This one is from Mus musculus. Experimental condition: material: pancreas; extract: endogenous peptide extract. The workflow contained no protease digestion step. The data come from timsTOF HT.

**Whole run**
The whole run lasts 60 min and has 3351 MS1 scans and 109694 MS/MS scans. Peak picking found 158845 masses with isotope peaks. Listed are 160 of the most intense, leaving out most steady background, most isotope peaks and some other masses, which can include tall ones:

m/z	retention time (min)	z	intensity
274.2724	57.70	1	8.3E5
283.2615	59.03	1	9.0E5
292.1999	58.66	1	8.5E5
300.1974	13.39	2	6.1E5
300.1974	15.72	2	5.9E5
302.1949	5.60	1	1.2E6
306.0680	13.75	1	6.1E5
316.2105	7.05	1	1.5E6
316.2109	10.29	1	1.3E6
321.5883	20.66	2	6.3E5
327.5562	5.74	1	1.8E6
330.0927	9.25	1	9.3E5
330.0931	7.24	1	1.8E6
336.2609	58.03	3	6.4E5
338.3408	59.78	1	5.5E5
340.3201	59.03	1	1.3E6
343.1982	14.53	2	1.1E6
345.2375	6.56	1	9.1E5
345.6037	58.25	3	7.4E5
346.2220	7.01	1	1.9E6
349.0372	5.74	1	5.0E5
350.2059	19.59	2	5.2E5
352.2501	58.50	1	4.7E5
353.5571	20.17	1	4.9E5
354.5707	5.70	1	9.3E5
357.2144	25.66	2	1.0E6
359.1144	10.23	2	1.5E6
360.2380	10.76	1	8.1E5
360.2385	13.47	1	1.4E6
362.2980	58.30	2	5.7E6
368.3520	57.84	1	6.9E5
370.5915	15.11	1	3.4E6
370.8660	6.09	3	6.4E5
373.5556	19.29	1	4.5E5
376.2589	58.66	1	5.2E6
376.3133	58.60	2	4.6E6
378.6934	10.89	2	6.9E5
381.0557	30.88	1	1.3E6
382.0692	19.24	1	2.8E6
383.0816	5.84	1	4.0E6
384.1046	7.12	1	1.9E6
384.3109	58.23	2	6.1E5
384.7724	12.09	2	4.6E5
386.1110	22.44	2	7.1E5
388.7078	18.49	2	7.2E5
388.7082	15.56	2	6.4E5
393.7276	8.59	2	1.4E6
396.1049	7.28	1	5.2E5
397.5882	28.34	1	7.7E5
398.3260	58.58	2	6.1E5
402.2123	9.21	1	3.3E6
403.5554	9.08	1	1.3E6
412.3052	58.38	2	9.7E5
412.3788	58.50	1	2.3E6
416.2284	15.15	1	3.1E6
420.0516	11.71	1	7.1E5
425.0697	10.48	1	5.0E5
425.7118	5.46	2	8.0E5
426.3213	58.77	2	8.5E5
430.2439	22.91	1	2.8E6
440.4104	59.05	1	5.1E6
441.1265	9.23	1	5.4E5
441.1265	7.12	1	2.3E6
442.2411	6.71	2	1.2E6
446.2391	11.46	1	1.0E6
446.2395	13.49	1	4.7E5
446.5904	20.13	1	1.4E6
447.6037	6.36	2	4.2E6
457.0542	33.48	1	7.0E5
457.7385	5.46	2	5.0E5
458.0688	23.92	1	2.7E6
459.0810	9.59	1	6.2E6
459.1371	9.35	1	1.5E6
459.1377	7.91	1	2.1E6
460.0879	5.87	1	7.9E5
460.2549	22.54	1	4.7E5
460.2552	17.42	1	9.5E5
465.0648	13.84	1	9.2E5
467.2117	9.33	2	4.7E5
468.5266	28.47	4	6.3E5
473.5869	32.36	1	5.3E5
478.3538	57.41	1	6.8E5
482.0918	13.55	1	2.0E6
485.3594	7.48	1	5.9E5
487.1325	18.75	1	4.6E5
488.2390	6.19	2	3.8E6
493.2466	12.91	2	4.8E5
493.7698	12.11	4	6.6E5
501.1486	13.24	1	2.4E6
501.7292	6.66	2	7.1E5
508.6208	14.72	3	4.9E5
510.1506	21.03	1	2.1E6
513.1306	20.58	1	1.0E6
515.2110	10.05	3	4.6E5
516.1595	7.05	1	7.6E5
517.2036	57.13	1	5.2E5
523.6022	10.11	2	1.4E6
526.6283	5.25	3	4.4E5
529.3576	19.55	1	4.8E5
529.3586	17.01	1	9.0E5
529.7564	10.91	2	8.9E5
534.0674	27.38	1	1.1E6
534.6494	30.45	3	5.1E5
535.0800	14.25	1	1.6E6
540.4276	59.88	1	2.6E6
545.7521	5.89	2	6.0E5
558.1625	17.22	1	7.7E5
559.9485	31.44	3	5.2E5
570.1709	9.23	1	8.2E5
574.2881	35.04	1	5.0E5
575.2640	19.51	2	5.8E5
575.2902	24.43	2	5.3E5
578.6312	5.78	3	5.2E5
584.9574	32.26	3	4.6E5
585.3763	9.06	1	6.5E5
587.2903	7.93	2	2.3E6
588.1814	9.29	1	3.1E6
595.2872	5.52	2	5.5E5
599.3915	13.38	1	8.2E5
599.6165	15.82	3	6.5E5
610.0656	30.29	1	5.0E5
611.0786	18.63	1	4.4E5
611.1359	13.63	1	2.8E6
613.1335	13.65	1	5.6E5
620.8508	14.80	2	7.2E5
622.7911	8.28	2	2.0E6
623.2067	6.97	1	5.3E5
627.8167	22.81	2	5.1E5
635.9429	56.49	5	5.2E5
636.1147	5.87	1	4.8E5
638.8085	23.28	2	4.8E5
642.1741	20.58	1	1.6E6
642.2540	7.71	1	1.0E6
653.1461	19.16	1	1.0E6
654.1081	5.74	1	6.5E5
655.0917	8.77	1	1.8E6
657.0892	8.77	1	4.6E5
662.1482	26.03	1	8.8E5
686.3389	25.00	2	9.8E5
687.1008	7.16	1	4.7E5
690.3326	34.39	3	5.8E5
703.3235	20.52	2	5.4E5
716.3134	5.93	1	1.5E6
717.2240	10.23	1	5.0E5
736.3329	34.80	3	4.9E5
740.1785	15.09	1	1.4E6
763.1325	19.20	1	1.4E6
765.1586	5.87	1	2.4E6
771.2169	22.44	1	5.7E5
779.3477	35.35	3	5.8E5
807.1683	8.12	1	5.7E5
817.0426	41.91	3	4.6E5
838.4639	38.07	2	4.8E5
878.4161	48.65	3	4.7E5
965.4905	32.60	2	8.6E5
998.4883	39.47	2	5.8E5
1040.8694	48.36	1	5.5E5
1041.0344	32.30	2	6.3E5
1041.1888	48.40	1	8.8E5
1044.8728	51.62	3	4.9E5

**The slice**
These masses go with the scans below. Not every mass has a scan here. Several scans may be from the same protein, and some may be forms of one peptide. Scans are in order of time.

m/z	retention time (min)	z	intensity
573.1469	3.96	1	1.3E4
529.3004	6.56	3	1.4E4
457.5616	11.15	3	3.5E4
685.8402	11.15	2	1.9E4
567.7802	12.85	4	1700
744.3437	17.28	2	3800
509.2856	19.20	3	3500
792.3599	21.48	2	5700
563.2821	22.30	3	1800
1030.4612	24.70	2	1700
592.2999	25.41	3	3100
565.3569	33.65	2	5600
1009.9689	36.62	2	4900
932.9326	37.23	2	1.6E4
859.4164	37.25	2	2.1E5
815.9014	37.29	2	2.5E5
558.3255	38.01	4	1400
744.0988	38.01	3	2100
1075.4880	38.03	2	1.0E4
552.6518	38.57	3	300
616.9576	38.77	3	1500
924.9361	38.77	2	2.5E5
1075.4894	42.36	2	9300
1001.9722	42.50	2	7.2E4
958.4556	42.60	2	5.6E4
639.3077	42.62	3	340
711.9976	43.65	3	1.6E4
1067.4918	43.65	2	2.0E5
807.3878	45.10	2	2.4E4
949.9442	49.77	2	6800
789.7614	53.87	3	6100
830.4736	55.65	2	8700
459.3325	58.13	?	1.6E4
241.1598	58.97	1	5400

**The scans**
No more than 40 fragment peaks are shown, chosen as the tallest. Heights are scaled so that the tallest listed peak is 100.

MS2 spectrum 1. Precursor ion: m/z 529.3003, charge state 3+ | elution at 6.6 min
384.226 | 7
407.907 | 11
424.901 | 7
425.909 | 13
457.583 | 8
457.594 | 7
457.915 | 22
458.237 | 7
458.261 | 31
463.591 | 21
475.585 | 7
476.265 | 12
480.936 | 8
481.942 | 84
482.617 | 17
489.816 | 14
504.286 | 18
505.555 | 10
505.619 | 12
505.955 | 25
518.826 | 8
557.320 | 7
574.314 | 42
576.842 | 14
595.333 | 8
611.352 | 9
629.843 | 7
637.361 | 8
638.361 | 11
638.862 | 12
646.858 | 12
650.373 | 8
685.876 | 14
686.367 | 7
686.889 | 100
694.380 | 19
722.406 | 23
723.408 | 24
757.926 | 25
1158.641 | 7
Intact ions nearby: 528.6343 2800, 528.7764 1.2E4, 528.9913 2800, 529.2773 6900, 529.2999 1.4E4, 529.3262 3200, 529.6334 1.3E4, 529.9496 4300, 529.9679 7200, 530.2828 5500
Peak identities: 574.31 y11++; 638.36 y12++; 686.89 y13++; 458.26 y13+++; 722.41 y14++; 481.94 y14+++; 757.93 y15++; 505.62 y15+++; 629.84 y12-NH3++; 638.86 y12++ iso1
Rank 1: AAAPKPRKGSKVGDFG (strong)
Protein: La-related protein 1 (Larp1, Q6ZQ58)

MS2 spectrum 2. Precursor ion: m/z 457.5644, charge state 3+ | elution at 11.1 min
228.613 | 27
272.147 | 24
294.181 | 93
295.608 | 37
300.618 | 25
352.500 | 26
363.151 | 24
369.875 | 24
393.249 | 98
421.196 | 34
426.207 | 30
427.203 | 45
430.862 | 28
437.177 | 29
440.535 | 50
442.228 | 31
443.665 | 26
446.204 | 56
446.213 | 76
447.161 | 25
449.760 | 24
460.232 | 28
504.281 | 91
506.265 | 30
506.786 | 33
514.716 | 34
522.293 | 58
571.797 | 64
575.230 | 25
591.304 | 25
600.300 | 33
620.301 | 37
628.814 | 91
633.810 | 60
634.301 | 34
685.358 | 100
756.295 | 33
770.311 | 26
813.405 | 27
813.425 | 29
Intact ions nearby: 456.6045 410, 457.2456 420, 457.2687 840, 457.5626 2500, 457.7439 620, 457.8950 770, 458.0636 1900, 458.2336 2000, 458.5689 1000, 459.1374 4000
Peak identities: 294.18 y2+; 393.25 y3+; 522.29 y4+; 685.36 y5+; 813.41 y6+; 571.80 y9++; 600.30 y10++; 628.81 y11++; 504.28 y4-H2O+; 506.27 y8-NH3++; 591.30 y10-H2O++; 620.30 y11-NH3++
Rank 1: NGGNSKQYEVFK (very strong)
Protein: Pancreatic triacylglycerol lipase (Pnlip, Q6P8U6)

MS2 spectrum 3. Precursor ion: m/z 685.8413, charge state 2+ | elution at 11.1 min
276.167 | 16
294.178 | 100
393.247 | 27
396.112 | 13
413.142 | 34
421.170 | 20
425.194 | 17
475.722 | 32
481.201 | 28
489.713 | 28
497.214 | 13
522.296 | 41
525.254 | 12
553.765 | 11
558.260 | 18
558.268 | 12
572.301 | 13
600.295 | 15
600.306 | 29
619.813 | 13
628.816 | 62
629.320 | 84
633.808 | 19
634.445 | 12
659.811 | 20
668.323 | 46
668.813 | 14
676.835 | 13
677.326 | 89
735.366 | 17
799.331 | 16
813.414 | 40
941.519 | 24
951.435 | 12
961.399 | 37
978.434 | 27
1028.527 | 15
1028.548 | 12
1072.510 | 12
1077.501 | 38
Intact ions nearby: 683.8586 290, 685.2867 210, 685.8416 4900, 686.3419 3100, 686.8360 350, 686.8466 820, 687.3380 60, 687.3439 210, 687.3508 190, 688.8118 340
The same neutral mass as scan 2, at another charge and at about the same time. The peaks in common include that scan's y2+, y3+, y4+, y6+, y10++ and y11++.
Peak identities: 294.18 y2+; 393.25 y3+; 522.30 y4+; 813.41 y6+; 941.52 y7+; 1028.55 y8+; 600.31 y10++; 628.82 y11++; 558.26 b6+; 425.19 b8++; 978.43 b9+; 489.71 b9++; 1077.50 b10+; 619.81 y11-H2O++; 413.14 b5-NH3+; 668.32 b7-H2O+; 961.40 b9-NH3+; 481.20 b9-NH3++; 676.84 prec-H2O++; 677.33 prec-NH3++; 421.17 int. QYE; 629.32 y11++ iso1
Rank 1: NGGNSKQYEVFK (very strong)
Protein: Pancreatic triacylglycerol lipase (Pnlip, Q6P8U6)

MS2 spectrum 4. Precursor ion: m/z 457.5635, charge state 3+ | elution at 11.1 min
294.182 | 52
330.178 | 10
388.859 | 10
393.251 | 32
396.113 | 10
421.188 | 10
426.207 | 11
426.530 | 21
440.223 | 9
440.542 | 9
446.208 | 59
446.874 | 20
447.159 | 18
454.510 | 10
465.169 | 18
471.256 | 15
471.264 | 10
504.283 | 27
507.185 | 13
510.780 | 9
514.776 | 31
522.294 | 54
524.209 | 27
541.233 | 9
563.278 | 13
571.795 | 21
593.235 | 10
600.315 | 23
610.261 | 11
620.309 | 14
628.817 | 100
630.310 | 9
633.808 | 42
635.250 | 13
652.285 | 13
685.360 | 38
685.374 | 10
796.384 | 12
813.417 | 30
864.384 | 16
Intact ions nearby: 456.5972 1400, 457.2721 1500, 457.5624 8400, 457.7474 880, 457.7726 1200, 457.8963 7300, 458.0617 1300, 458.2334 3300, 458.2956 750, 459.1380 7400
The same neutral mass as scan 3, in a different charge state and at about the same time. The peaks in common include that scan's y2+, y3+, y4+, y6+, y10++ and y11++.
Peak identities: 294.18 y2+; 393.25 y3+; 522.29 y4+; 685.36 y5+; 813.42 y6+; 471.26 y7++; 514.78 y8++; 571.80 y9++; 600.32 y10++; 628.82 y11++; 504.28 y4-H2O+; 796.38 y6-NH3+; 563.28 y9-NH3++; 620.31 y11-NH3++; 541.23 b6-NH3+; 330.18 int. NSK
Rank 1: NGGNSKQYEVFK (very strong)
Protein: Pancreatic triacylglycerol lipase (Pnlip, Q6P8U6)

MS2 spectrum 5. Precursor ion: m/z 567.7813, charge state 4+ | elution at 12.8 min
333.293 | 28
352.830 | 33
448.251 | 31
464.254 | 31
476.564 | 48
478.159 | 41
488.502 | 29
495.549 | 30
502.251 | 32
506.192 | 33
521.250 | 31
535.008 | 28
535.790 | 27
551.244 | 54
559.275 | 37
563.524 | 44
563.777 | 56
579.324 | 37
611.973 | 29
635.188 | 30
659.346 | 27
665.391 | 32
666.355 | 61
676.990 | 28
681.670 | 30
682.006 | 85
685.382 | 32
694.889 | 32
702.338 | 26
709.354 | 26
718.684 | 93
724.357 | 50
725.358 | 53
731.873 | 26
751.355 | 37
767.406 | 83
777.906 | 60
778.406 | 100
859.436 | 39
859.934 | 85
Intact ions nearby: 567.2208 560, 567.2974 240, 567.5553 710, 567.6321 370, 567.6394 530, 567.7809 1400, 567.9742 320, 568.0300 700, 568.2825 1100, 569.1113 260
Peak identities: 579.32 y4+; 666.36 y5+; 767.41 y6+; 448.25 y7++; 777.91 y13++; 859.44 y14++; 681.67 y17+++; 724.36 y18+++; 551.24 b5+; 352.83 b9+++; 751.36 b13++; 563.52 prec-NH3++++; 563.78 prec-NH3++++ iso1; 778.41 y13++ iso1
Rank 1: PQMGHYADRYPGKTSRLYQ (very strong)
Protein: Pancreatic triacylglycerol lipase (Pnlip, Q6P8U6)

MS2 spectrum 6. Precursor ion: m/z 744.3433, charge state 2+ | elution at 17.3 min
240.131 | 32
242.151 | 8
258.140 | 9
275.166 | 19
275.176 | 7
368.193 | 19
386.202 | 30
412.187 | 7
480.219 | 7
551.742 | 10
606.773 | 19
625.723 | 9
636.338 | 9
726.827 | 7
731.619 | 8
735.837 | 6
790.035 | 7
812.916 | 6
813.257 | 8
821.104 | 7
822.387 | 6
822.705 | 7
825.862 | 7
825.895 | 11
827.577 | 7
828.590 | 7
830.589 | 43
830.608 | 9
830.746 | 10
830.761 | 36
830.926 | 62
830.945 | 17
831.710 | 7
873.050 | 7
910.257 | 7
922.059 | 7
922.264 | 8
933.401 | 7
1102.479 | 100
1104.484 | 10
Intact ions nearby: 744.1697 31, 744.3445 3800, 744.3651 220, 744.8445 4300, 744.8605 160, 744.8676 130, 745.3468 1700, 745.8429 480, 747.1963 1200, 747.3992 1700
Peak identities: 1102.48 y10+; 551.74 y10++; 258.14 b3+; 386.20 b4+; 606.77 y11-H2O++; 240.13 b3-H2O+; 368.19 b4-H2O+; 735.84 prec-NH3++; 480.22 int. HVNE
Rank 1: GSLQPGTSHVNEFD (weak)
Protein: Pancreatic triacylglycerol lipase (Pnlip, Q6P8U6), if the peptide is right

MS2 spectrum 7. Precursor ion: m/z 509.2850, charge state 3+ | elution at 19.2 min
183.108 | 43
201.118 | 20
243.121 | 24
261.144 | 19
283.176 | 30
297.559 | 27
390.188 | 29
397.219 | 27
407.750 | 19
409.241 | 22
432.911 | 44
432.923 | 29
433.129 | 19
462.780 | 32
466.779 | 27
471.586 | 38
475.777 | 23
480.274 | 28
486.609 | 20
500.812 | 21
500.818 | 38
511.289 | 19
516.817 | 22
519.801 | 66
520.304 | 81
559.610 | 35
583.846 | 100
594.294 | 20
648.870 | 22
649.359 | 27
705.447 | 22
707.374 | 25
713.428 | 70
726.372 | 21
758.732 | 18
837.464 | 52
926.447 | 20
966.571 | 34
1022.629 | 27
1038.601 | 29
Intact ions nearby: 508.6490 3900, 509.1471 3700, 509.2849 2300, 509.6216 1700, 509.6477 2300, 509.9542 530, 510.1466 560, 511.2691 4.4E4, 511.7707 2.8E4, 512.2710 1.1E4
Peak identities: 713.43 y6+; 1038.60 y9+; 519.80 y9++; 583.85 y10++; 649.36 y11++; 471.59 y12+++; 511.29 y9-NH3++; 520.30 y9++ iso1
Rank 1: IDMKPEVPREKLA (strong)
Protein: La-related protein 1 (Larp1, Q6ZQ58)

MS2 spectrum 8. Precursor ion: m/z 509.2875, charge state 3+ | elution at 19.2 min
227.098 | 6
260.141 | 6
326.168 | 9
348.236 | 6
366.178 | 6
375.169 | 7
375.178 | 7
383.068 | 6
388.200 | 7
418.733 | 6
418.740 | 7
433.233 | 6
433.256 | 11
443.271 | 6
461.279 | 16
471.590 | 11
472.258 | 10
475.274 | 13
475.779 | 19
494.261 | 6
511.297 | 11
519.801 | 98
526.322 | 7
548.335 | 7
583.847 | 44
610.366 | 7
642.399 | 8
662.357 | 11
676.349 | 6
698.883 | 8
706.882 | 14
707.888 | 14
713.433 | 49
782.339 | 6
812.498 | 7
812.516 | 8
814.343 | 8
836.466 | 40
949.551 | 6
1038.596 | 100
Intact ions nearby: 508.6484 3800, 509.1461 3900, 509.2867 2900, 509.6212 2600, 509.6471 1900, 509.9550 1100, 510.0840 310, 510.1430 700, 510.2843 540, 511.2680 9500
The same precursor as scan 7 and at about the same time. Recurring here: scan 7's y6+, y9+, y9++, y10++ and y12+++.
Peak identities: 713.43 y6+; 812.50 y7+; 1038.60 y9+; 519.80 y9++; 583.85 y10++; 706.88 y12++; 471.59 y12+++; 662.36 b11++; 260.14 int. MK; 326.17 int. PEV; 375.17 int. DMK; 511.30 int. PREK
Rank 1: IDMKPEVPREKLA (very strong)
Protein: La-related protein 1 (Larp1, Q6ZQ58)

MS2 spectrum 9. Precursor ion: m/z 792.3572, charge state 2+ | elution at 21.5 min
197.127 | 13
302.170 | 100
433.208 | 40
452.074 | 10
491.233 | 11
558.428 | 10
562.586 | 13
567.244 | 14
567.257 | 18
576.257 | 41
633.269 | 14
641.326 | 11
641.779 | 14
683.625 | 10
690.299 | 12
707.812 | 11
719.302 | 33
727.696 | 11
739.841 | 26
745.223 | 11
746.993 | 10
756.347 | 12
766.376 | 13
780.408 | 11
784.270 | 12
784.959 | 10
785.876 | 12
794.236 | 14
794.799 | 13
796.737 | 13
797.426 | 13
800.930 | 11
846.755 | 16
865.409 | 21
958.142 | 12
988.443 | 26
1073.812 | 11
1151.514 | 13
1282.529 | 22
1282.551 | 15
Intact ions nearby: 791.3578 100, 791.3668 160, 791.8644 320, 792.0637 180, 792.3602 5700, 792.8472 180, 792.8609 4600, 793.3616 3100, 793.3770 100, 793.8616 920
Peak identities: 302.17 y3+; 433.21 y4+; 865.41 y8+; 719.30 b7+; 988.44 b10+; 1151.51 b11+; 576.26 b11++; 1282.55 b12+; 641.78 b12++; 690.30 b13++; 739.84 b14++; 567.24 b11-H2O++; 633.27 b12-NH3++; 197.13 int. PV; 491.23 int. YMPV
Rank 1: GEMKGSEPATYMPVS (strong)
Protein: La-related protein 1 (Larp1, Q6ZQ58)

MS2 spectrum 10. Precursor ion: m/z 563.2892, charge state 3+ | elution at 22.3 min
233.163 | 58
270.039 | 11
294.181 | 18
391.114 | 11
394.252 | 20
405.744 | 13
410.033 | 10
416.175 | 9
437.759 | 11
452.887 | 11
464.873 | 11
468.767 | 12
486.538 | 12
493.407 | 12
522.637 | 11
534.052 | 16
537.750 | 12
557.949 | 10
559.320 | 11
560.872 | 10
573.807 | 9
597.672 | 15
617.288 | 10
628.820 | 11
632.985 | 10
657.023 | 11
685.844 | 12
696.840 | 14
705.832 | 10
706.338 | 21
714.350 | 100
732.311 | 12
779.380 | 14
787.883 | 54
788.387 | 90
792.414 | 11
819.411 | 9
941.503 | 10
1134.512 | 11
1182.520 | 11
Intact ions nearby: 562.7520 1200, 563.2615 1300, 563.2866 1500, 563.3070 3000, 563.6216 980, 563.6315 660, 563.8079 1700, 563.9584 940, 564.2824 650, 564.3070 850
Relative to scan 3, this peptide measures about 317.18 Da heavier. Recurring here: scan 3's y2+, y7+ and y11++.
Peak identities: 294.18 y2+; 941.50 y7+; 628.82 y11++; 685.84 y12++; 714.35 y13++; 787.88 y14++; 705.83 y13-NH3++; 779.38 y14-NH3++; 233.16 a2+; 788.39 y14++ iso1
Rank 1: LFGNGGNSKQYEVFK (strong)
Protein: Pancreatic triacylglycerol lipase (Pnlip, Q6P8U6)

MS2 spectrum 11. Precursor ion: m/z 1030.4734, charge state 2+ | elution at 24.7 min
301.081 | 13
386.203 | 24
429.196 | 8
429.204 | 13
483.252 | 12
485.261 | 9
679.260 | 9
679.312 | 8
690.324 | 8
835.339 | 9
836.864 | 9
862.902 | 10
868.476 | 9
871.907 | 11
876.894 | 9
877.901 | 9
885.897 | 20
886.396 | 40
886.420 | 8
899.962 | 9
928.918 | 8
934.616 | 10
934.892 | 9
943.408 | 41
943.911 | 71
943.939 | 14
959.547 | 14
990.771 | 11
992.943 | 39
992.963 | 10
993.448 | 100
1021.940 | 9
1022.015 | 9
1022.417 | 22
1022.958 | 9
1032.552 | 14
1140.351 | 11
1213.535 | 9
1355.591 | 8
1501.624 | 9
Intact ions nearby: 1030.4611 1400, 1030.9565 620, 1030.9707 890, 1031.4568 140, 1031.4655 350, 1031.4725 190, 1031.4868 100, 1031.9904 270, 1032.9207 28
Peak identities: 386.20 b4+; 483.25 b5+; 885.90 b17++; 943.41 b18++; 992.94 b19++; 835.34 y8-H2O+; 876.89 b17-H2O++; 934.89 b18-NH3++; 1021.94 prec-NH3++; 429.20 int. DVDV; 886.40 b17++ iso1; 943.91 b18++ iso1
Rank 1: GSLQPGTSHVNEFDSDVDVG (moderate)
Protein: Pancreatic triacylglycerol lipase (Pnlip, Q6P8U6), if the peptide is right

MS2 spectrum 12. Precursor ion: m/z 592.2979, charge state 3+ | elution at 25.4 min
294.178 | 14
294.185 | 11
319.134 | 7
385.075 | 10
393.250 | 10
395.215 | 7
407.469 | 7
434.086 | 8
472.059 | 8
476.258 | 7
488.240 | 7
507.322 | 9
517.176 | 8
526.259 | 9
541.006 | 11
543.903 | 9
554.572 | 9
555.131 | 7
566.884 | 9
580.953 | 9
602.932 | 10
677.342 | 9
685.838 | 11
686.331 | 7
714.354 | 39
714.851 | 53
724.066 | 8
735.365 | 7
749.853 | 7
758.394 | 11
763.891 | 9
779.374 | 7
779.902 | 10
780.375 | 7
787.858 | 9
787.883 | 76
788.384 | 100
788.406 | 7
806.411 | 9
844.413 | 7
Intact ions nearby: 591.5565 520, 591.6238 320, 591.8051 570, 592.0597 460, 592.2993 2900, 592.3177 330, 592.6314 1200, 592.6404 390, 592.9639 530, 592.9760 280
Against scan 10, the neutral mass is about 87.03 Da heavier. Recurring here: that scan's y2+, y12++, y13++ and y14++.
Peak identities: 294.19 y2+; 393.25 y3+; 685.84 y12++; 714.35 y13++; 787.88 y14++; 844.41 y15++; 779.37 y14-NH3++; 714.85 y13++ iso1; 788.38 y14++ iso1
Rank 1: SLFGNGGNSKQYEVFK (strong)
Protein: Pancreatic triacylglycerol lipase (Pnlip, Q6P8U6)

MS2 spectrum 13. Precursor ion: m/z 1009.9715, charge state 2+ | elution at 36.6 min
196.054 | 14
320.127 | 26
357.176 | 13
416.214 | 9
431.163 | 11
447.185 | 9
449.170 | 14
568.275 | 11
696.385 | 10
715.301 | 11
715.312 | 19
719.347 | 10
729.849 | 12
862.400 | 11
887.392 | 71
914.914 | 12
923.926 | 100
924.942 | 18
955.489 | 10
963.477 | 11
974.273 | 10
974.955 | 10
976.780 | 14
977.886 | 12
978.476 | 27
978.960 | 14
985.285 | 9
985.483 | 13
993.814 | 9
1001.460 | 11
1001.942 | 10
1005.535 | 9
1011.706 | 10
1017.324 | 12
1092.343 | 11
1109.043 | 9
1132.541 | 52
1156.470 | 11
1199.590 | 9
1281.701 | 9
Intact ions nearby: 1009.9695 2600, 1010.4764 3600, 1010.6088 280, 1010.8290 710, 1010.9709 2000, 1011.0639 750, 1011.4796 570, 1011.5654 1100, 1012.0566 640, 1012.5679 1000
Peak identities: 320.13 y3+; 449.17 y4+; 887.39 y9+; 416.21 b4+; 1132.54 b10+; 923.93 b17++; 431.16 y4-H2O+; 914.91 b17-H2O++; 1001.46 prec-NH3++; 357.18 int. GGIE; 568.28 int. PNGGIE
Rank 1: SQTVGHLDFFPNGGIEM[Oxidation]PG (strong)
Protein: Pancreatic triacylglycerol lipase (Pnlip, Q6P8U6)

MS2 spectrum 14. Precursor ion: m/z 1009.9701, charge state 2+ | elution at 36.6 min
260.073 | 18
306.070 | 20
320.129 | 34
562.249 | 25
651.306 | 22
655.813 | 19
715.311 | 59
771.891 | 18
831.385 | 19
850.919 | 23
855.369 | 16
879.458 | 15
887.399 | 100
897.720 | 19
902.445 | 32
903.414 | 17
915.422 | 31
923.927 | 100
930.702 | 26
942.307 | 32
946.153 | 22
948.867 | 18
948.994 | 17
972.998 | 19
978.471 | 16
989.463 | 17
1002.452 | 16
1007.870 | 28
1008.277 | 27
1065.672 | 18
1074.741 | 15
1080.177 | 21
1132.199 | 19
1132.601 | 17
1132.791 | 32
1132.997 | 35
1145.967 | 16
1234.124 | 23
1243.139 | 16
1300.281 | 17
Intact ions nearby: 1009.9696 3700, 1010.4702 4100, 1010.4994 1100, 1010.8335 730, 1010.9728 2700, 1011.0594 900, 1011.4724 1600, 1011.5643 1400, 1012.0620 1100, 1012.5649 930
The same precursor as scan 13 and at about the same time. Recurring here: that scan's b17++, y3+ and y9+.
Peak identities: 320.13 y3+; 562.25 y5+; 887.40 y9+; 923.93 b17++; 915.42 b17-NH3++
Rank 1: SQTVGHLDFFPNGGIEM[Oxidation]PG (weak)
Protein: Pancreatic triacylglycerol lipase (Pnlip, Q6P8U6), if the peptide is right

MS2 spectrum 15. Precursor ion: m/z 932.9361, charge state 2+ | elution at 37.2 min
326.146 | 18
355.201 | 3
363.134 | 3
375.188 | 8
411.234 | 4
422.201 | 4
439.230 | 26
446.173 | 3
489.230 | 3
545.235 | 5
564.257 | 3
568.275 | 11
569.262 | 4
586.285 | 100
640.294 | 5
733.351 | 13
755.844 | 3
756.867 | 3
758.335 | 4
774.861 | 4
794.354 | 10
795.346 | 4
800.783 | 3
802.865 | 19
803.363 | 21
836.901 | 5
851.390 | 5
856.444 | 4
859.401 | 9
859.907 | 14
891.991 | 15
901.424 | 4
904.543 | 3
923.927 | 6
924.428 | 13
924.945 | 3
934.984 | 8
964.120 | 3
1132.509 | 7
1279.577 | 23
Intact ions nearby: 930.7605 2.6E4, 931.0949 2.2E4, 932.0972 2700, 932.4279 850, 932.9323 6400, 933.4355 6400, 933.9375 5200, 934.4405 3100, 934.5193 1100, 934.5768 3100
Peak identities: 375.19 y4+; 489.23 y5+; 586.29 y6+; 733.35 y7+; 363.13 b3+; 1132.51 b10+; 1279.58 b11+; 640.29 b11++; 802.87 b15++; 859.40 b16++; 568.28 y6-H2O+; 569.26 y6-NH3+; 446.17 b4-H2O+; 545.24 b5-H2O+; 794.35 b15-NH3++; 923.93 prec-H2O++; 924.43 prec-NH3++; 326.15 int. PNGG; 439.23 int. PNGGI; 803.36 b15++ iso1; 859.91 b16++ iso1
Rank 1: M[Oxidation]SQTVGHLDFFPNGGIE (strong)
Protein: Pancreatic triacylglycerol lipase (Pnlip, Q6P8U6)

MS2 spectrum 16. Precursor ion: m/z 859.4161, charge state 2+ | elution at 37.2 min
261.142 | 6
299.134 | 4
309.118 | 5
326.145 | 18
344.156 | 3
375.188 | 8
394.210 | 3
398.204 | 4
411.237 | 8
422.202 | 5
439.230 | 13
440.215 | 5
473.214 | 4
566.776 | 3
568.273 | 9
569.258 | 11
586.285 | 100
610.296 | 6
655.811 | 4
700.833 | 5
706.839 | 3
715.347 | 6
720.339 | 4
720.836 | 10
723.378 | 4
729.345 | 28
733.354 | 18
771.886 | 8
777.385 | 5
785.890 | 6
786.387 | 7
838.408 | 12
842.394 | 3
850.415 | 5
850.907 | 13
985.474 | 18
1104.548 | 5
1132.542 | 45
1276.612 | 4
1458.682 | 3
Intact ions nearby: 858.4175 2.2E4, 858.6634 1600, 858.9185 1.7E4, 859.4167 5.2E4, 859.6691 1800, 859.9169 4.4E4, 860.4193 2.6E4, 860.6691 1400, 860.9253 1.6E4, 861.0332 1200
Relative to scan 15, the neutral mass is about 147.04 Da lighter. Recurring here: that scan's y4+, y6+ and y7+. Moved by the same mass, divided by the ion's charge: that scan's b10+ to 985.47 (b9+ here), b11+ to 1132.54 (b10+ here), b11++ to 566.78 (b10++ here), b15++ to 729.35 (b14++ here), b16++ to 785.89 (b15++ here).
Peak identities: 261.14 y2+; 375.19 y4+; 586.29 y6+; 733.35 y7+; 610.30 b6+; 723.38 b7+; 838.41 b8+; 985.47 b9+; 1132.54 b10+; 566.78 b10++; 700.83 b13++; 729.35 b14++; 785.89 b15++; 568.27 y6-H2O+; 569.26 y6-NH3+; 715.35 y7-H2O+; 299.13 b3-H2O+; 398.20 b4-H2O+; 720.34 b14-H2O++; 720.84 b14-NH3++; 1104.55 a10+; 850.42 prec-H2O++; 850.91 prec-NH3++; 326.15 int. PNGG; 439.23 int. PNGGI; 786.39 b15++ iso1
Rank 1: SQTVGHLDFFPNGGIE (very strong)
Protein: Pancreatic triacylglycerol lipase (Pnlip, Q6P8U6)

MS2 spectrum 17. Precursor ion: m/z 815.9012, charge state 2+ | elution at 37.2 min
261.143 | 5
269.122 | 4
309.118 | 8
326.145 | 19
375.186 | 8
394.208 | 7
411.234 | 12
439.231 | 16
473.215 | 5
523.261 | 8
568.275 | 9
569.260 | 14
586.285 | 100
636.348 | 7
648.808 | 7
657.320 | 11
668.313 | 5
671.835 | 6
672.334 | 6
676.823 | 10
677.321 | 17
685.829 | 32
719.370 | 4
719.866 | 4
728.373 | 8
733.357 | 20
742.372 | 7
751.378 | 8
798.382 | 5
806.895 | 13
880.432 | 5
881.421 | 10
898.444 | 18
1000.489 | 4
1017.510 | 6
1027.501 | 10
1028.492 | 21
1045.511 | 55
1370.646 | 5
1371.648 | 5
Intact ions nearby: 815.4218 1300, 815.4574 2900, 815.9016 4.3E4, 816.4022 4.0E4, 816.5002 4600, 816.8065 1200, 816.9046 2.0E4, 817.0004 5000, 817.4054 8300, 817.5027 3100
Compared with scan 16, this peptide measures about 87.03 Da lighter. Recurring here: that scan's y2+, y4+, y6+ and y7+. Shifted by that mass: that scan's b6+ to 523.26 (b5+ here), b7+ to 636.35 (b6+ here), b8+ to 751.38 (b7+ here), b9+ to 898.44 (b8+ here), b10+ to 1045.51 (b9+ here).
Peak identities: 261.14 y2+; 375.19 y4+; 586.29 y6+; 733.36 y7+; 880.43 y8+; 523.26 b5+; 636.35 b6+; 751.38 b7+; 898.44 b8+; 1045.51 b9+; 657.32 b12++; 1370.65 b13+; 685.83 b13++; 742.37 b14++; 568.28 y6-H2O+; 569.26 y6-NH3+; 881.42 b8-NH3+; 1027.50 b9-H2O+; 1028.49 b9-NH3+; 648.81 b12-NH3++; 676.82 b13-H2O++; 677.32 b13-NH3++; 806.90 prec-H2O++; 326.15 int. PNGG; 439.23 int. PNGGI; 1371.65 b13+ iso1
Rank 1: QTVGHLDFFPNGGIE (very strong)
Protein: Pancreatic triacylglycerol lipase (Pnlip, Q6P8U6)

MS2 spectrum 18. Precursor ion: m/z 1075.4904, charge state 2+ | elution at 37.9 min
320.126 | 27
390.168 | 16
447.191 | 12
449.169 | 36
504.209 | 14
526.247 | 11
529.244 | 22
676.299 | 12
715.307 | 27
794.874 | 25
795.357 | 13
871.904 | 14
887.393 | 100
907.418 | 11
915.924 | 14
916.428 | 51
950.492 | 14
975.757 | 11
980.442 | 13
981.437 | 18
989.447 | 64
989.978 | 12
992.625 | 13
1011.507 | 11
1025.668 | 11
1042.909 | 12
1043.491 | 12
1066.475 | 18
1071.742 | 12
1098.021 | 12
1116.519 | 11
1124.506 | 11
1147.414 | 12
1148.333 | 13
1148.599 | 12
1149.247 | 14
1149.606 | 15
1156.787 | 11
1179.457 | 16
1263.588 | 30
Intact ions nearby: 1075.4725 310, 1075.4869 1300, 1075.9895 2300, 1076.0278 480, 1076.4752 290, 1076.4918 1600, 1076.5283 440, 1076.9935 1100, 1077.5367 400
Against scan 13, this peptide measures about 131.04 Da heavier. Shared peaks include that scan's y3+, y4+ and y9+. Moved by the same mass, divided by the ion's charge: scan 13's b10+ to 1263.59 (b11+ here), b17++ to 989.45 (b18++ here).
Peak identities: 320.13 y3+; 449.17 y4+; 676.30 y7+; 887.39 y9+; 1116.52 b10+; 1263.59 b11+; 794.87 b15++; 915.92 b17++; 989.45 b18++; 529.24 b5-H2O+; 907.42 b17-NH3++; 980.44 b18-H2O++; 1043.49 prec-CH4SO++; 1066.48 prec-H2O++; 390.17 int. IEM[Oxidation]; 447.19 int. GIEM[Oxidation]
Rank 1: MSQTVGHLDFFPNGGIEM[Oxidation]PG (strong)
Protein: Pancreatic triacylglycerol lipase (Pnlip, Q6P8U6)

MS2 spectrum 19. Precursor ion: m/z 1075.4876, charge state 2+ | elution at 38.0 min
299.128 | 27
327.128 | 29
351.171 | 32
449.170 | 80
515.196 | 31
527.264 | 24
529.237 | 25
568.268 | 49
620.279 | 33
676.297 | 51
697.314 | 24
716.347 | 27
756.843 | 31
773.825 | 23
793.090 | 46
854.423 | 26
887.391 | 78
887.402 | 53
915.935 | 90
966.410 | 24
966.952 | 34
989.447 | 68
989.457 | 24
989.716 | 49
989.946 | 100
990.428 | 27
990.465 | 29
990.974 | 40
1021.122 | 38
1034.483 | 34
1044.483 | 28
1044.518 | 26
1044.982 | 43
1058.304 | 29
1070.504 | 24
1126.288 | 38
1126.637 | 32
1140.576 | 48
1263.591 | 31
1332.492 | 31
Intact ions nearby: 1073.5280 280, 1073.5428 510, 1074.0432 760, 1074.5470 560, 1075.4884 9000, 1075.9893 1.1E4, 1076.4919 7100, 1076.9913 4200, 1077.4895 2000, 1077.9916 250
The same precursor as scan 18 and at about the same time. The peaks in common include scan 18's b11+, b17++, b18++, y4+, y7+ and y9+.
Peak identities: 449.17 y4+; 676.30 y7+; 887.39 y9+; 854.42 b8+; 1263.59 b11+; 915.94 b17++; 989.45 b18++; 529.24 b5-H2O+; 989.95 b18++ iso1
Rank 1: MSQTVGHLDFFPNGGIEM[Oxidation]PG (strong)
Protein: Pancreatic triacylglycerol lipase (Pnlip, Q6P8U6)

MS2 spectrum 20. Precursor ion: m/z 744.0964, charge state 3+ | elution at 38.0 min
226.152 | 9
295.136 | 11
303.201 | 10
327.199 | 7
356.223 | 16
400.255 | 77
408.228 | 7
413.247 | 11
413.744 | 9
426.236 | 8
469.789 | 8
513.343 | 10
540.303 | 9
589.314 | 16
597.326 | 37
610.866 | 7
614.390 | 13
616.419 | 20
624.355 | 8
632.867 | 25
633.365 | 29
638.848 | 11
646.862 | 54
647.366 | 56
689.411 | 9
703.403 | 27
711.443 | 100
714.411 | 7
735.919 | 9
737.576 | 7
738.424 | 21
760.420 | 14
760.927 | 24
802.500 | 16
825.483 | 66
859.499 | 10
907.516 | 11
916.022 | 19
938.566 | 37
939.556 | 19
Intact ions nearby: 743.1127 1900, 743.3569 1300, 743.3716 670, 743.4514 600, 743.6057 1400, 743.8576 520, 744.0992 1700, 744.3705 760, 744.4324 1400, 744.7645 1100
Peak identities: 303.20 y3+; 400.26 y4+; 513.34 y5+; 614.39 y6+; 711.44 y7+; 356.22 y7++; 825.48 y8+; 413.25 y8++; 938.57 y9+; 469.79 y9++; 633.37 y12++; 616.42 b5+; 802.50 b6+; 540.30 b8++; 597.33 b9++; 646.86 b10++; 703.40 b11++; 760.42 b12++; 916.02 b15++; 624.36 y12-H2O++; 907.52 b15-NH3++; 738.42 prec-NH3+++; 426.24 int. INPT; 647.37 b10++ iso1; 760.93 b12++ iso1
Rank 1: KVKFIWYNNVINPTLPKVG (very strong)
Protein: Pancreatic triacylglycerol lipase (Pnlip, Q6P8U6)

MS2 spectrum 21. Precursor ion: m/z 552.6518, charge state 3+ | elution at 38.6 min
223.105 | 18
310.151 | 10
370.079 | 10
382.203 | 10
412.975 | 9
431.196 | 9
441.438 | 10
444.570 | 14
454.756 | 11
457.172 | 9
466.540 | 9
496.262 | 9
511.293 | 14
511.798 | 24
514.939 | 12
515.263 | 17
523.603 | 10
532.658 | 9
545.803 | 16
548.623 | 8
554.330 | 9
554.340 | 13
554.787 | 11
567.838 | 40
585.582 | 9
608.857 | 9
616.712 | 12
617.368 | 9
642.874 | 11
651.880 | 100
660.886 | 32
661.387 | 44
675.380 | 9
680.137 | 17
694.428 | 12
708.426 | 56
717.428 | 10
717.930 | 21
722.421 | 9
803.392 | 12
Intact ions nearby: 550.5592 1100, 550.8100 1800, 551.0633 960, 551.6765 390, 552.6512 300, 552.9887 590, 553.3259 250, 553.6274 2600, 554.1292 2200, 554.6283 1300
Peak identities: 223.11 y2+; 454.76 b9++; 511.29 b10++; 567.84 b11++; 617.37 b12++; 660.89 b13++; 717.43 b14++; 608.86 b12-NH3++; 651.88 b13-H2O++; 708.43 b14-H2O++; 661.39 b13++ iso1
Rank 1: LSGQKVTGHILVSLFG (strong)
Protein: Pancreatic triacylglycerol lipase (Pnlip, Q6P8U6)

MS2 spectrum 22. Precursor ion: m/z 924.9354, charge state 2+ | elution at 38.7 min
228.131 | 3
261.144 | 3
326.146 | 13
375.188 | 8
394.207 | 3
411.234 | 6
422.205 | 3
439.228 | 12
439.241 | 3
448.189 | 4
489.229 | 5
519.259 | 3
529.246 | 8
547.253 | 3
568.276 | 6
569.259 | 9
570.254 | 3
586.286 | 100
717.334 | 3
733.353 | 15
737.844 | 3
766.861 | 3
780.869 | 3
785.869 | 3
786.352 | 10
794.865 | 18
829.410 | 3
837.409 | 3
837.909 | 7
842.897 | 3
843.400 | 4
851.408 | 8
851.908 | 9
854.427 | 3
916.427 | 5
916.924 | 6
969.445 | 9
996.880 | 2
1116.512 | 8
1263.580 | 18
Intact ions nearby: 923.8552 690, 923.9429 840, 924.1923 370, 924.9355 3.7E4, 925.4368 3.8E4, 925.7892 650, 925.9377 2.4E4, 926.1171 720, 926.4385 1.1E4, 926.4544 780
Relative to scan 15, the neutral mass is about 16.00 Da lighter. Recurring here: scan 15's y4+, y5+, y6+ and y7+. Shifted by that mass, divided by the ion's charge: scan 15's b10+ to 1116.51, b11+ to 1263.58, b15++ to 794.87, b16++ to 851.41.
Peak identities: 261.14 y2+; 375.19 y4+; 489.23 y5+; 586.29 y6+; 733.35 y7+; 448.19 b4+; 547.25 b5+; 854.43 b8+; 969.45 b9+; 1116.51 b10+; 1263.58 b11+; 737.84 b13++; 794.87 b15++; 851.41 b16++; 568.28 y6-H2O+; 569.26 y6-NH3+; 529.25 b5-H2O+; 785.87 b15-H2O++; 786.35 b15-NH3++; 842.90 b16-NH3++; 519.26 a5+; 916.43 prec-NH3++; 326.15 int. PNGG; 439.23 int. PNGGI; 843.40 b16-NH3++ iso1; 851.91 b16++ iso1; 916.92 prec-NH3++ iso1
Rank 1: MSQTVGHLDFFPNGGIE (very strong)
Protein: Pancreatic triacylglycerol lipase (Pnlip, Q6P8U6)

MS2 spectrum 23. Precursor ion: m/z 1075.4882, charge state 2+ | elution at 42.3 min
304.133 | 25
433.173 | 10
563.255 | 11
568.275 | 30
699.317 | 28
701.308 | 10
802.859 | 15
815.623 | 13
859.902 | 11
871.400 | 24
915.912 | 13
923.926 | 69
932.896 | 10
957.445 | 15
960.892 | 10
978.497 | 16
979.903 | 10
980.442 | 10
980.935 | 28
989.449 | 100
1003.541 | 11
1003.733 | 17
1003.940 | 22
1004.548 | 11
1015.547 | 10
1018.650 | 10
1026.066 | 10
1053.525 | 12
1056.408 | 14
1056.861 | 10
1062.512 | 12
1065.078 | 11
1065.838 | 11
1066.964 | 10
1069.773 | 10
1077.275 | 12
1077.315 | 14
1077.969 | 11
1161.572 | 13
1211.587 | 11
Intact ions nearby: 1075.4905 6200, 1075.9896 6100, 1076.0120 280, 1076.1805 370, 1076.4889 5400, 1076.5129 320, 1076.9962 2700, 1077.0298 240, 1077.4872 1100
Peak identities: 304.13 y3+; 433.17 y4+; 871.40 y9+; 563.26 b5+; 802.86 b15++; 923.93 b17++; 989.45 b18++; 980.44 b18-H2O++; 980.94 b18-NH3++; 1066.96 prec-NH3++; 568.28 int. PNGGIE
Rank 1: M[Oxidation]SQTVGHLDFFPNGGIEMPG (strong)
Protein: Pancreatic triacylglycerol lipase (Pnlip, Q6P8U6)

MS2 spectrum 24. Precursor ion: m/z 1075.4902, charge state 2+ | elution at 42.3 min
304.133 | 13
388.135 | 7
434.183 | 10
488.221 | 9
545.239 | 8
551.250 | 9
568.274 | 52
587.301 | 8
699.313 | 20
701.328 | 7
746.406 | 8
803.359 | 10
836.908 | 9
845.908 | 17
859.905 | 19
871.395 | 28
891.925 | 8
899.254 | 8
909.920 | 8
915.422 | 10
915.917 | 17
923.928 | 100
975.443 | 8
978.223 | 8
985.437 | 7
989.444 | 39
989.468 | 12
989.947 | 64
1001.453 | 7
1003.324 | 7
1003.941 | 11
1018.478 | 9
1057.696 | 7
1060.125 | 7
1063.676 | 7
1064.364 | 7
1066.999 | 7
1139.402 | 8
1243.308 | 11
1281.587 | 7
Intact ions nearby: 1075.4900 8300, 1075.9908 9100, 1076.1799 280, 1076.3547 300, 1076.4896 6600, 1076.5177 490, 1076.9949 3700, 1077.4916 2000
Same precursor as scan 23 and at about the same time. The peaks in common include scan 23's b17++, b18++, y3+ and y9+.
Peak identities: 304.13 y3+; 871.40 y9+; 1018.48 y10+; 985.44 b9+; 923.93 b17++; 989.44 b18++; 1001.45 y10-NH3+; 545.24 b5-H2O+; 915.42 b17-NH3++; 568.27 int. PNGGIE; 915.92 b17-NH3++ iso1; 989.95 b18++ iso1
Rank 1: M[Oxidation]SQTVGHLDFFPNGGIEMPG (strong)
Protein: Pancreatic triacylglycerol lipase (Pnlip, Q6P8U6)

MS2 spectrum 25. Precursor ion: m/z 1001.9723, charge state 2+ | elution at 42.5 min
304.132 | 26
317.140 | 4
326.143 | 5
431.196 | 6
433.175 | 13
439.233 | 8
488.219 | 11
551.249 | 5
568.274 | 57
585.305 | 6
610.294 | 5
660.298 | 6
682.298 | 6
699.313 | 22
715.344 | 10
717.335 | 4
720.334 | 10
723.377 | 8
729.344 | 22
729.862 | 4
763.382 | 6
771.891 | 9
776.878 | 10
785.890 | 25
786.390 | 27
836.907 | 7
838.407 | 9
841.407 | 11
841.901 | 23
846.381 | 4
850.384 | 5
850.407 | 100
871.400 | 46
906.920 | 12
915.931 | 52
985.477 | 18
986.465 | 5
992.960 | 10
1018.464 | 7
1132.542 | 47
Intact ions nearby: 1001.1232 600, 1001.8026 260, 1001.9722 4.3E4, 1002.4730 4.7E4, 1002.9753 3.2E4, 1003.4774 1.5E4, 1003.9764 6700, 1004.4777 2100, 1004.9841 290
Relative to scan 13, this peptide measures about 16.00 Da lighter. Recurring here: that scan's b10+. Moved by the same mass, divided by the ion's charge: scan 13's b17++ to 915.93, y3+ to 304.13, y4+ to 433.18, y9+ to 871.40.
Peak identities: 304.13 y3+; 433.18 y4+; 660.30 y7+; 871.40 y9+; 1018.46 y10+; 610.29 b6+; 723.38 b7+; 838.41 b8+; 985.48 b9+; 1132.54 b10+; 729.34 b14++; 785.89 b15++; 850.41 b16++; 915.93 b17++; 720.33 b14-H2O++; 776.88 b15-H2O++; 841.41 b16-H2O++; 841.90 b16-NH3++; 906.92 b17-H2O++; 992.96 prec-H2O++; 326.14 int. PNGG; 431.20 int. GIEM; 439.23 int. PNGGI; 568.27 int. PNGGIE; 786.39 b15++ iso1
Rank 1: SQTVGHLDFFPNGGIEMPG (very strong)
Protein: Pancreatic triacylglycerol lipase (Pnlip, Q6P8U6)

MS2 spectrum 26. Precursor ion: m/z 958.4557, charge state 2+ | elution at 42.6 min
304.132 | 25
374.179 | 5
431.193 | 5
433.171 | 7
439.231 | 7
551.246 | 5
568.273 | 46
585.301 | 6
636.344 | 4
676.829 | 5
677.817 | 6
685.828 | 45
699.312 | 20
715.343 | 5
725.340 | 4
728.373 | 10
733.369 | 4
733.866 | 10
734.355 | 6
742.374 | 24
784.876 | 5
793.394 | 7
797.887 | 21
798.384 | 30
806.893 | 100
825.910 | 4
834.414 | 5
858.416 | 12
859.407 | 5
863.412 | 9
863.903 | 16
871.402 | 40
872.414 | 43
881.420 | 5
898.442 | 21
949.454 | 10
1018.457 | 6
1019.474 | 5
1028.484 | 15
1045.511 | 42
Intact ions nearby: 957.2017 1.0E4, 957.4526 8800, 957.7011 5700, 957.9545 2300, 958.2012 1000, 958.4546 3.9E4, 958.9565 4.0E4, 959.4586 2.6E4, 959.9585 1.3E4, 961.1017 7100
Relative to scan 25, this peptide measures about 87.03 Da lighter. Shared peaks include that scan's y3+, y4+, y9+ and y10+. Moved by the same mass, divided by the ion's charge: that scan's b7+ to 636.34 (b6+ here), b9+ to 898.44 (b8+ here), b10+ to 1045.51 (b9+ here), b14++ to 685.83 (b13++ here), b15++ to 742.37 (b14++ here).
Peak identities: 304.13 y3+; 433.17 y4+; 871.40 y9+; 1018.46 y10+; 636.34 b6+; 898.44 b8+; 1045.51 b9+; 685.83 b13++; 742.37 b14++; 806.89 b15++; 872.41 b16++; 733.37 b7-H2O+; 734.36 b7-NH3+; 881.42 b8-NH3+; 1028.48 b9-NH3+; 676.83 b13-H2O++; 733.87 b14-NH3++; 797.89 b15-H2O++; 798.38 b15-NH3++; 863.41 b16-H2O++; 863.90 b16-NH3++; 949.45 prec-H2O++; 431.19 int. GIEM; 439.23 int. PNGGI; 568.27 int. PNGGIE
Rank 1: QTVGHLDFFPNGGIEMPG (strong)
Protein: Pancreatic triacylglycerol lipase (Pnlip, Q6P8U6)

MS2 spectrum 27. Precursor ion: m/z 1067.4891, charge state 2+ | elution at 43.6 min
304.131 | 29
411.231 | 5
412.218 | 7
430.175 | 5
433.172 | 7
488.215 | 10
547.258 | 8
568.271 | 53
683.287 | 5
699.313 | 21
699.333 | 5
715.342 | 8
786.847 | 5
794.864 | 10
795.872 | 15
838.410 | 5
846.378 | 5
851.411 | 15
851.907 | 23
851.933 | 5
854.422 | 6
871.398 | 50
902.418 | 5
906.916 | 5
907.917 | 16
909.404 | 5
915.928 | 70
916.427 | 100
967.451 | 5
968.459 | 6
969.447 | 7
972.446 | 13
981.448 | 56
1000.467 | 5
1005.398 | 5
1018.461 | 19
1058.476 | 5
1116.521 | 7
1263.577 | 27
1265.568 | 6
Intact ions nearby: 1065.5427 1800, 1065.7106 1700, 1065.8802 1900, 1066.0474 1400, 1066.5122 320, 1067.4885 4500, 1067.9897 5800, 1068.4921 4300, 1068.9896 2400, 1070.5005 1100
Compared with scan 19, the neutral mass is about 16.00 Da lighter. The peaks in common include that scan's b8+, b11+ and b17++. Shifted by that mass, divided by the ion's charge: that scan's b18++ to 981.45, y4+ to 433.17, y9+ to 871.40.
Peak identities: 304.13 y3+; 433.17 y4+; 871.40 y9+; 1018.46 y10+; 547.26 b5+; 854.42 b8+; 969.45 b9+; 1116.52 b10+; 1263.58 b11+; 794.86 b15++; 851.41 b16++; 915.93 b17++; 981.45 b18++; 1000.47 y10-H2O+; 430.18 b4-H2O+; 906.92 b17-H2O++; 972.45 b18-H2O++; 1058.48 prec-H2O++; 568.27 int. PNGGIE; 851.91 b16++ iso1; 916.43 b17++ iso1
Rank 1: MSQTVGHLDFFPNGGIEMPG (strong)
Protein: Pancreatic triacylglycerol lipase (Pnlip, Q6P8U6)

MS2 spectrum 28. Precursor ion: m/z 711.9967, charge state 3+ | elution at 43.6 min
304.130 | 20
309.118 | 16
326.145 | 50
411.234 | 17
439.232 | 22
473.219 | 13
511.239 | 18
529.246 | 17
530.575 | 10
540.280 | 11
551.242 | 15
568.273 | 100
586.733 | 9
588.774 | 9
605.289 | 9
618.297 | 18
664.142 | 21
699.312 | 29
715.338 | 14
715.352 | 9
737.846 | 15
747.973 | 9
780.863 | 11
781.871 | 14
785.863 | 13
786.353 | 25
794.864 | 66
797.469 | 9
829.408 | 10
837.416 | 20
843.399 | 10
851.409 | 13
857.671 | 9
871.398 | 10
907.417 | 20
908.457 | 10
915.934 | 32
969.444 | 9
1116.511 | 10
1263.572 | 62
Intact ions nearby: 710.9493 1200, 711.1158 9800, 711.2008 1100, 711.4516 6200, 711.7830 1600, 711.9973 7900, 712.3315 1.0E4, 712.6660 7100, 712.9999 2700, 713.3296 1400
Same neutral mass as scan 27, at another charge and at about the same time. The peaks in common include scan 27's b9+, b10+, b11+, b15++, b16++, b17++, y3+ and y9+.
Peak identities: 304.13 y3+; 871.40 y9+; 969.44 b9+; 1116.51 b10+; 1263.57 b11+; 737.85 b13++; 794.86 b15++; 851.41 b16++; 915.93 b17++; 529.25 b5-H2O+; 785.86 b15-H2O++; 786.35 b15-NH3++; 907.42 b17-NH3++; 326.15 int. PNGG; 439.23 int. PNGGI; 568.27 int. PNGGIE
Rank 1: MSQTVGHLDFFPNGGIEMPG (strong)
Protein: Pancreatic triacylglycerol lipase (Pnlip, Q6P8U6)

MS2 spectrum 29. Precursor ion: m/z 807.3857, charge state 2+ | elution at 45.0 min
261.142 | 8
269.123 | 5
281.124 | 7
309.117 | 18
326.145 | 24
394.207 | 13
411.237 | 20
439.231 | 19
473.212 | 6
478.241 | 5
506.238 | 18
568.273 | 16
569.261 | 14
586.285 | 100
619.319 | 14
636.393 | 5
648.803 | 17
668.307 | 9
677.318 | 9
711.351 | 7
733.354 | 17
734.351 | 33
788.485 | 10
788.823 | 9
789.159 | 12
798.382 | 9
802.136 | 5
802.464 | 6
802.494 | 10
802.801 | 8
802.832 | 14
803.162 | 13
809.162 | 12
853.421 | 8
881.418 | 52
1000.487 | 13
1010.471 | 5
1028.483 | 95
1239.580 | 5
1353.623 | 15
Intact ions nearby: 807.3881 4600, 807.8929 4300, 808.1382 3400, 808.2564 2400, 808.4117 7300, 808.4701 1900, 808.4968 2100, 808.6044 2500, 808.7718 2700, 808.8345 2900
Compared with scan 17, the neutral mass is about 17.03 Da lighter. Recurring here: that scan's y2+, y6+ and y7+. Moved by the same mass: that scan's b5+ to 506.24, b6+ to 619.32, b7+ to 734.35, b8+ to 881.42, b9+ to 1028.48.
Peak identities: 261.14 y2+; 586.29 y6+; 733.35 y7+; 506.24 b5+; 619.32 b6+; 734.35 b7+; 881.42 b8+; 1028.48 b9+; 1239.58 b11+; 648.80 b12++; 1353.62 b13+; 677.32 b13++; 568.27 y6-H2O+; 569.26 y6-NH3+; 1010.47 b9-H2O+; 668.31 b13-H2O++; 478.24 a5+; 853.42 a8+; 1000.49 a9+; 798.38 prec-H2O++; 269.12 int. PNG; 326.15 int. PNGG; 439.23 int. PNGGI
Rank 1: [Gln->pyro-Glu]-QTVGHLDFFPNGGIE (very strong)
Protein: Pancreatic triacylglycerol lipase (Pnlip, Q6P8U6)

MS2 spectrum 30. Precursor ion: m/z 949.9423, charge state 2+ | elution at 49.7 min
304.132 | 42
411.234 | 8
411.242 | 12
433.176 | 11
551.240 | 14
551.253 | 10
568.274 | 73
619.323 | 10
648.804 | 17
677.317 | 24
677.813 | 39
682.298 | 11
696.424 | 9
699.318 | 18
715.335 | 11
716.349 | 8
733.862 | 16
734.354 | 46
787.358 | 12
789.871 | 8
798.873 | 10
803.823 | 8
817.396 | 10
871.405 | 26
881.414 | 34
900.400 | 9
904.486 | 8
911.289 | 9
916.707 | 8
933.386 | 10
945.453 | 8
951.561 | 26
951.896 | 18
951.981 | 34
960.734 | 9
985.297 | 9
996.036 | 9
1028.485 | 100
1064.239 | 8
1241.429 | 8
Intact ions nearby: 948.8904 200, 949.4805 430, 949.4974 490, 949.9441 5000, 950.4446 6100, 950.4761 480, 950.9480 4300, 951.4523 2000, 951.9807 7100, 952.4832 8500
Relative to scan 26, this peptide measures about 17.03 Da lighter. Shared peaks include scan 26's y3+, y4+ and y9+. Moved by the same mass, divided by the ion's charge: that scan's b6+ to 619.32, b8+ to 881.41, b9+ to 1028.49, b13++ to 677.32, b14++ to 733.86.
Peak identities: 304.13 y3+; 433.18 y4+; 871.41 y9+; 619.32 b6+; 734.35 b7+; 881.41 b8+; 1028.49 b9+; 648.80 b12++; 677.32 b13++; 733.86 b14++; 716.35 b7-H2O+; 789.87 b15-NH3++; 568.27 int. PNGGIE; 677.81 b13++ iso1
Rank 1: [Gln->pyro-Glu]-QTVGHLDFFPNGGIEMPG (strong)
Protein: Pancreatic triacylglycerol lipase (Pnlip, Q6P8U6)

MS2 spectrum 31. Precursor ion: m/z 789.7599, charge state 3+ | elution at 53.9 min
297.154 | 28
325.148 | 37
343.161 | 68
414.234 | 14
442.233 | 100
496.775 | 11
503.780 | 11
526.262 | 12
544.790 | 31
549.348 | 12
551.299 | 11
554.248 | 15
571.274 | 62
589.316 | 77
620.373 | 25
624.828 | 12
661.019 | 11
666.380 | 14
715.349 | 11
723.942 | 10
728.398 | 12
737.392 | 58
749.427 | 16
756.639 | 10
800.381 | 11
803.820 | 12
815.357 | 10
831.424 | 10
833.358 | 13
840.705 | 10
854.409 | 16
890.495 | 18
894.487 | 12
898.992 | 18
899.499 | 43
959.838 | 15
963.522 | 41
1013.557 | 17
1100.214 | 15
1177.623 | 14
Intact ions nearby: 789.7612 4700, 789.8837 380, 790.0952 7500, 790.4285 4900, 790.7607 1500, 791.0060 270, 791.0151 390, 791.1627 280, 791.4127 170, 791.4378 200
Peak identities: 526.26 y5+; 854.41 y8+; 1177.62 y11+; 589.32 y11++; 624.83 y12++; 737.39 y15++; 898.99 y18++; 963.52 y19++; 343.16 b3+; 442.23 b4+; 571.27 b5+; 894.49 b8+; 890.50 y18-NH3++; 325.15 b3-H2O+; 554.25 b5-NH3+; 414.23 a4+; 297.15 int. PAGA
Rank 1: [Acetyl]-ATQVEPLLPAGAPLLQAEEHGLA (strong)
Protein: La-related protein 1 (Larp1, Q6ZQ58)

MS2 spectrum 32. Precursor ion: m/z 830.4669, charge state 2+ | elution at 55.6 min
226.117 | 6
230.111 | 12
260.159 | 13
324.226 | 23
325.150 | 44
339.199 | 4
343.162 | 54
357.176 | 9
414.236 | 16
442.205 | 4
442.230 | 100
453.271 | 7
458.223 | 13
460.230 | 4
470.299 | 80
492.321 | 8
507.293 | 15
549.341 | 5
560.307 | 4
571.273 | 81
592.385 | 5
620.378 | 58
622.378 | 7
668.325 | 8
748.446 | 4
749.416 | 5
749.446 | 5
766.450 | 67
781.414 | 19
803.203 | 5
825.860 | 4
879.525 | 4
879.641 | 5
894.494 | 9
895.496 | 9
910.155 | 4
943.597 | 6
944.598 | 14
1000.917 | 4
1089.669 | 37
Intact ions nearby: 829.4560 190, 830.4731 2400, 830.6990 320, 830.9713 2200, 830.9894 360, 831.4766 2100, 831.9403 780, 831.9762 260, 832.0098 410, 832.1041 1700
Relative to scan 31, the neutral mass is about 707.34 Da lighter. Recurring here: scan 31's b3+, b4+, b5+ and b8+.
Peak identities: 260.16 y2+; 470.30 y4+; 766.45 y8+; 879.53 y9+; 1089.67 y11+; 343.16 b3+; 442.23 b4+; 571.27 b5+; 668.33 b6+; 781.41 b7+; 894.49 b8+; 453.27 y4-NH3+; 749.42 y8-NH3+; 325.15 b3-H2O+; 414.24 a4+; 226.12 int. PAG; 324.23 int. PLL; 357.18 int. QVE; 458.22 int. TQVE; 492.32 int. PLLPA; 507.29 int. PAGAPL; 549.34 int. PLLPAG; 895.50 b8+ iso1
Rank 1: [Acetyl]-ATQVEPLLPAGAPLLQ (very strong)
Protein: La-related protein 1 (Larp1, Q6ZQ58)

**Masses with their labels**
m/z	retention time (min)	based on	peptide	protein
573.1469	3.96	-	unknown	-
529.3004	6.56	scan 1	AAAPKPRKGSKVGDFG	Larp1
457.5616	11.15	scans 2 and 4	NGGNSKQYEVFK	Pnlip
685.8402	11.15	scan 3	NGGNSKQYEVFK	Pnlip
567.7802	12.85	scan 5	PQMGHYADRYPGKTSRLYQ	Pnlip
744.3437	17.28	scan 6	GSLQPGTSHVNEFD (uncertain)	Pnlip, if the peptide is right
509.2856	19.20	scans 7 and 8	IDMKPEVPREKLA	Larp1
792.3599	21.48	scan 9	GEMKGSEPATYMPVS	Larp1
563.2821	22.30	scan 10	LFGNGGNSKQYEVFK	Pnlip
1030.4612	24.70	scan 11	GSLQPGTSHVNEFDSDVDVG (uncertain)	Pnlip, if the peptide is right
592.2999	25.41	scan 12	SLFGNGGNSKQYEVFK	Pnlip
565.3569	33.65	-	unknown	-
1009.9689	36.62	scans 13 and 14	SQTVGHLDFFPNGGIEM[Oxidation]PG	Pnlip
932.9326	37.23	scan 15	M[Oxidation]SQTVGHLDFFPNGGIE	Pnlip
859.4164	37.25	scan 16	SQTVGHLDFFPNGGIE	Pnlip
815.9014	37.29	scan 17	QTVGHLDFFPNGGIE	Pnlip
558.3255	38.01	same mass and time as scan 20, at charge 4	KVKFIWYNNVINPTLPKVG	Pnlip
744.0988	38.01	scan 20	KVKFIWYNNVINPTLPKVG	Pnlip
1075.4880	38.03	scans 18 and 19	MSQTVGHLDFFPNGGIEM[Oxidation]PG	Pnlip
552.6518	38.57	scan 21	LSGQKVTGHILVSLFG	Pnlip
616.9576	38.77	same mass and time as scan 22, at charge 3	MSQTVGHLDFFPNGGIE	Pnlip
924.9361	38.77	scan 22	MSQTVGHLDFFPNGGIE	Pnlip
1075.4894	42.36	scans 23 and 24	M[Oxidation]SQTVGHLDFFPNGGIEMPG	Pnlip
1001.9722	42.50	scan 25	SQTVGHLDFFPNGGIEMPG	Pnlip
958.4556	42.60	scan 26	QTVGHLDFFPNGGIEMPG	Pnlip
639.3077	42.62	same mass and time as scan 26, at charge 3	QTVGHLDFFPNGGIEMPG	Pnlip
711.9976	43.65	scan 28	MSQTVGHLDFFPNGGIEMPG	Pnlip
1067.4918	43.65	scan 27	MSQTVGHLDFFPNGGIEMPG	Pnlip
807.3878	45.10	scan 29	[Gln->pyro-Glu]-QTVGHLDFFPNGGIE	Pnlip
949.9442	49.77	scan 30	[Gln->pyro-Glu]-QTVGHLDFFPNGGIEMPG	Pnlip
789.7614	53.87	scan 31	[Acetyl]-ATQVEPLLPAGAPLLQAEEHGLA	Larp1
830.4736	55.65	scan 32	[Acetyl]-ATQVEPLLPAGAPLLQ	Larp1
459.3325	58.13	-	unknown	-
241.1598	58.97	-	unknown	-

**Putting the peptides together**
- Scans 1, 7, 8, 9, 31 and 32: 5 peptides of La-related protein 1 (Larp1, Q6ZQ58). These scans cover residues 2-24, 129-144, 230-242 and 259-273 of its 1072 residues.
- Scans 2, 3, 4, 5, 10, 12, 13, 15, 16, 17, 18, 19, 20, 21, 22, 23, 24, 25, 26, 27, 28, 29 and 30: 12 peptides of Pancreatic triacylglycerol lipase (Pnlip, Q6P8U6). These scans cover residues 234-253, 322-340, 363-390 and 414-432 of its 465 residues. Scans 6, 11 and 14 may belong here too.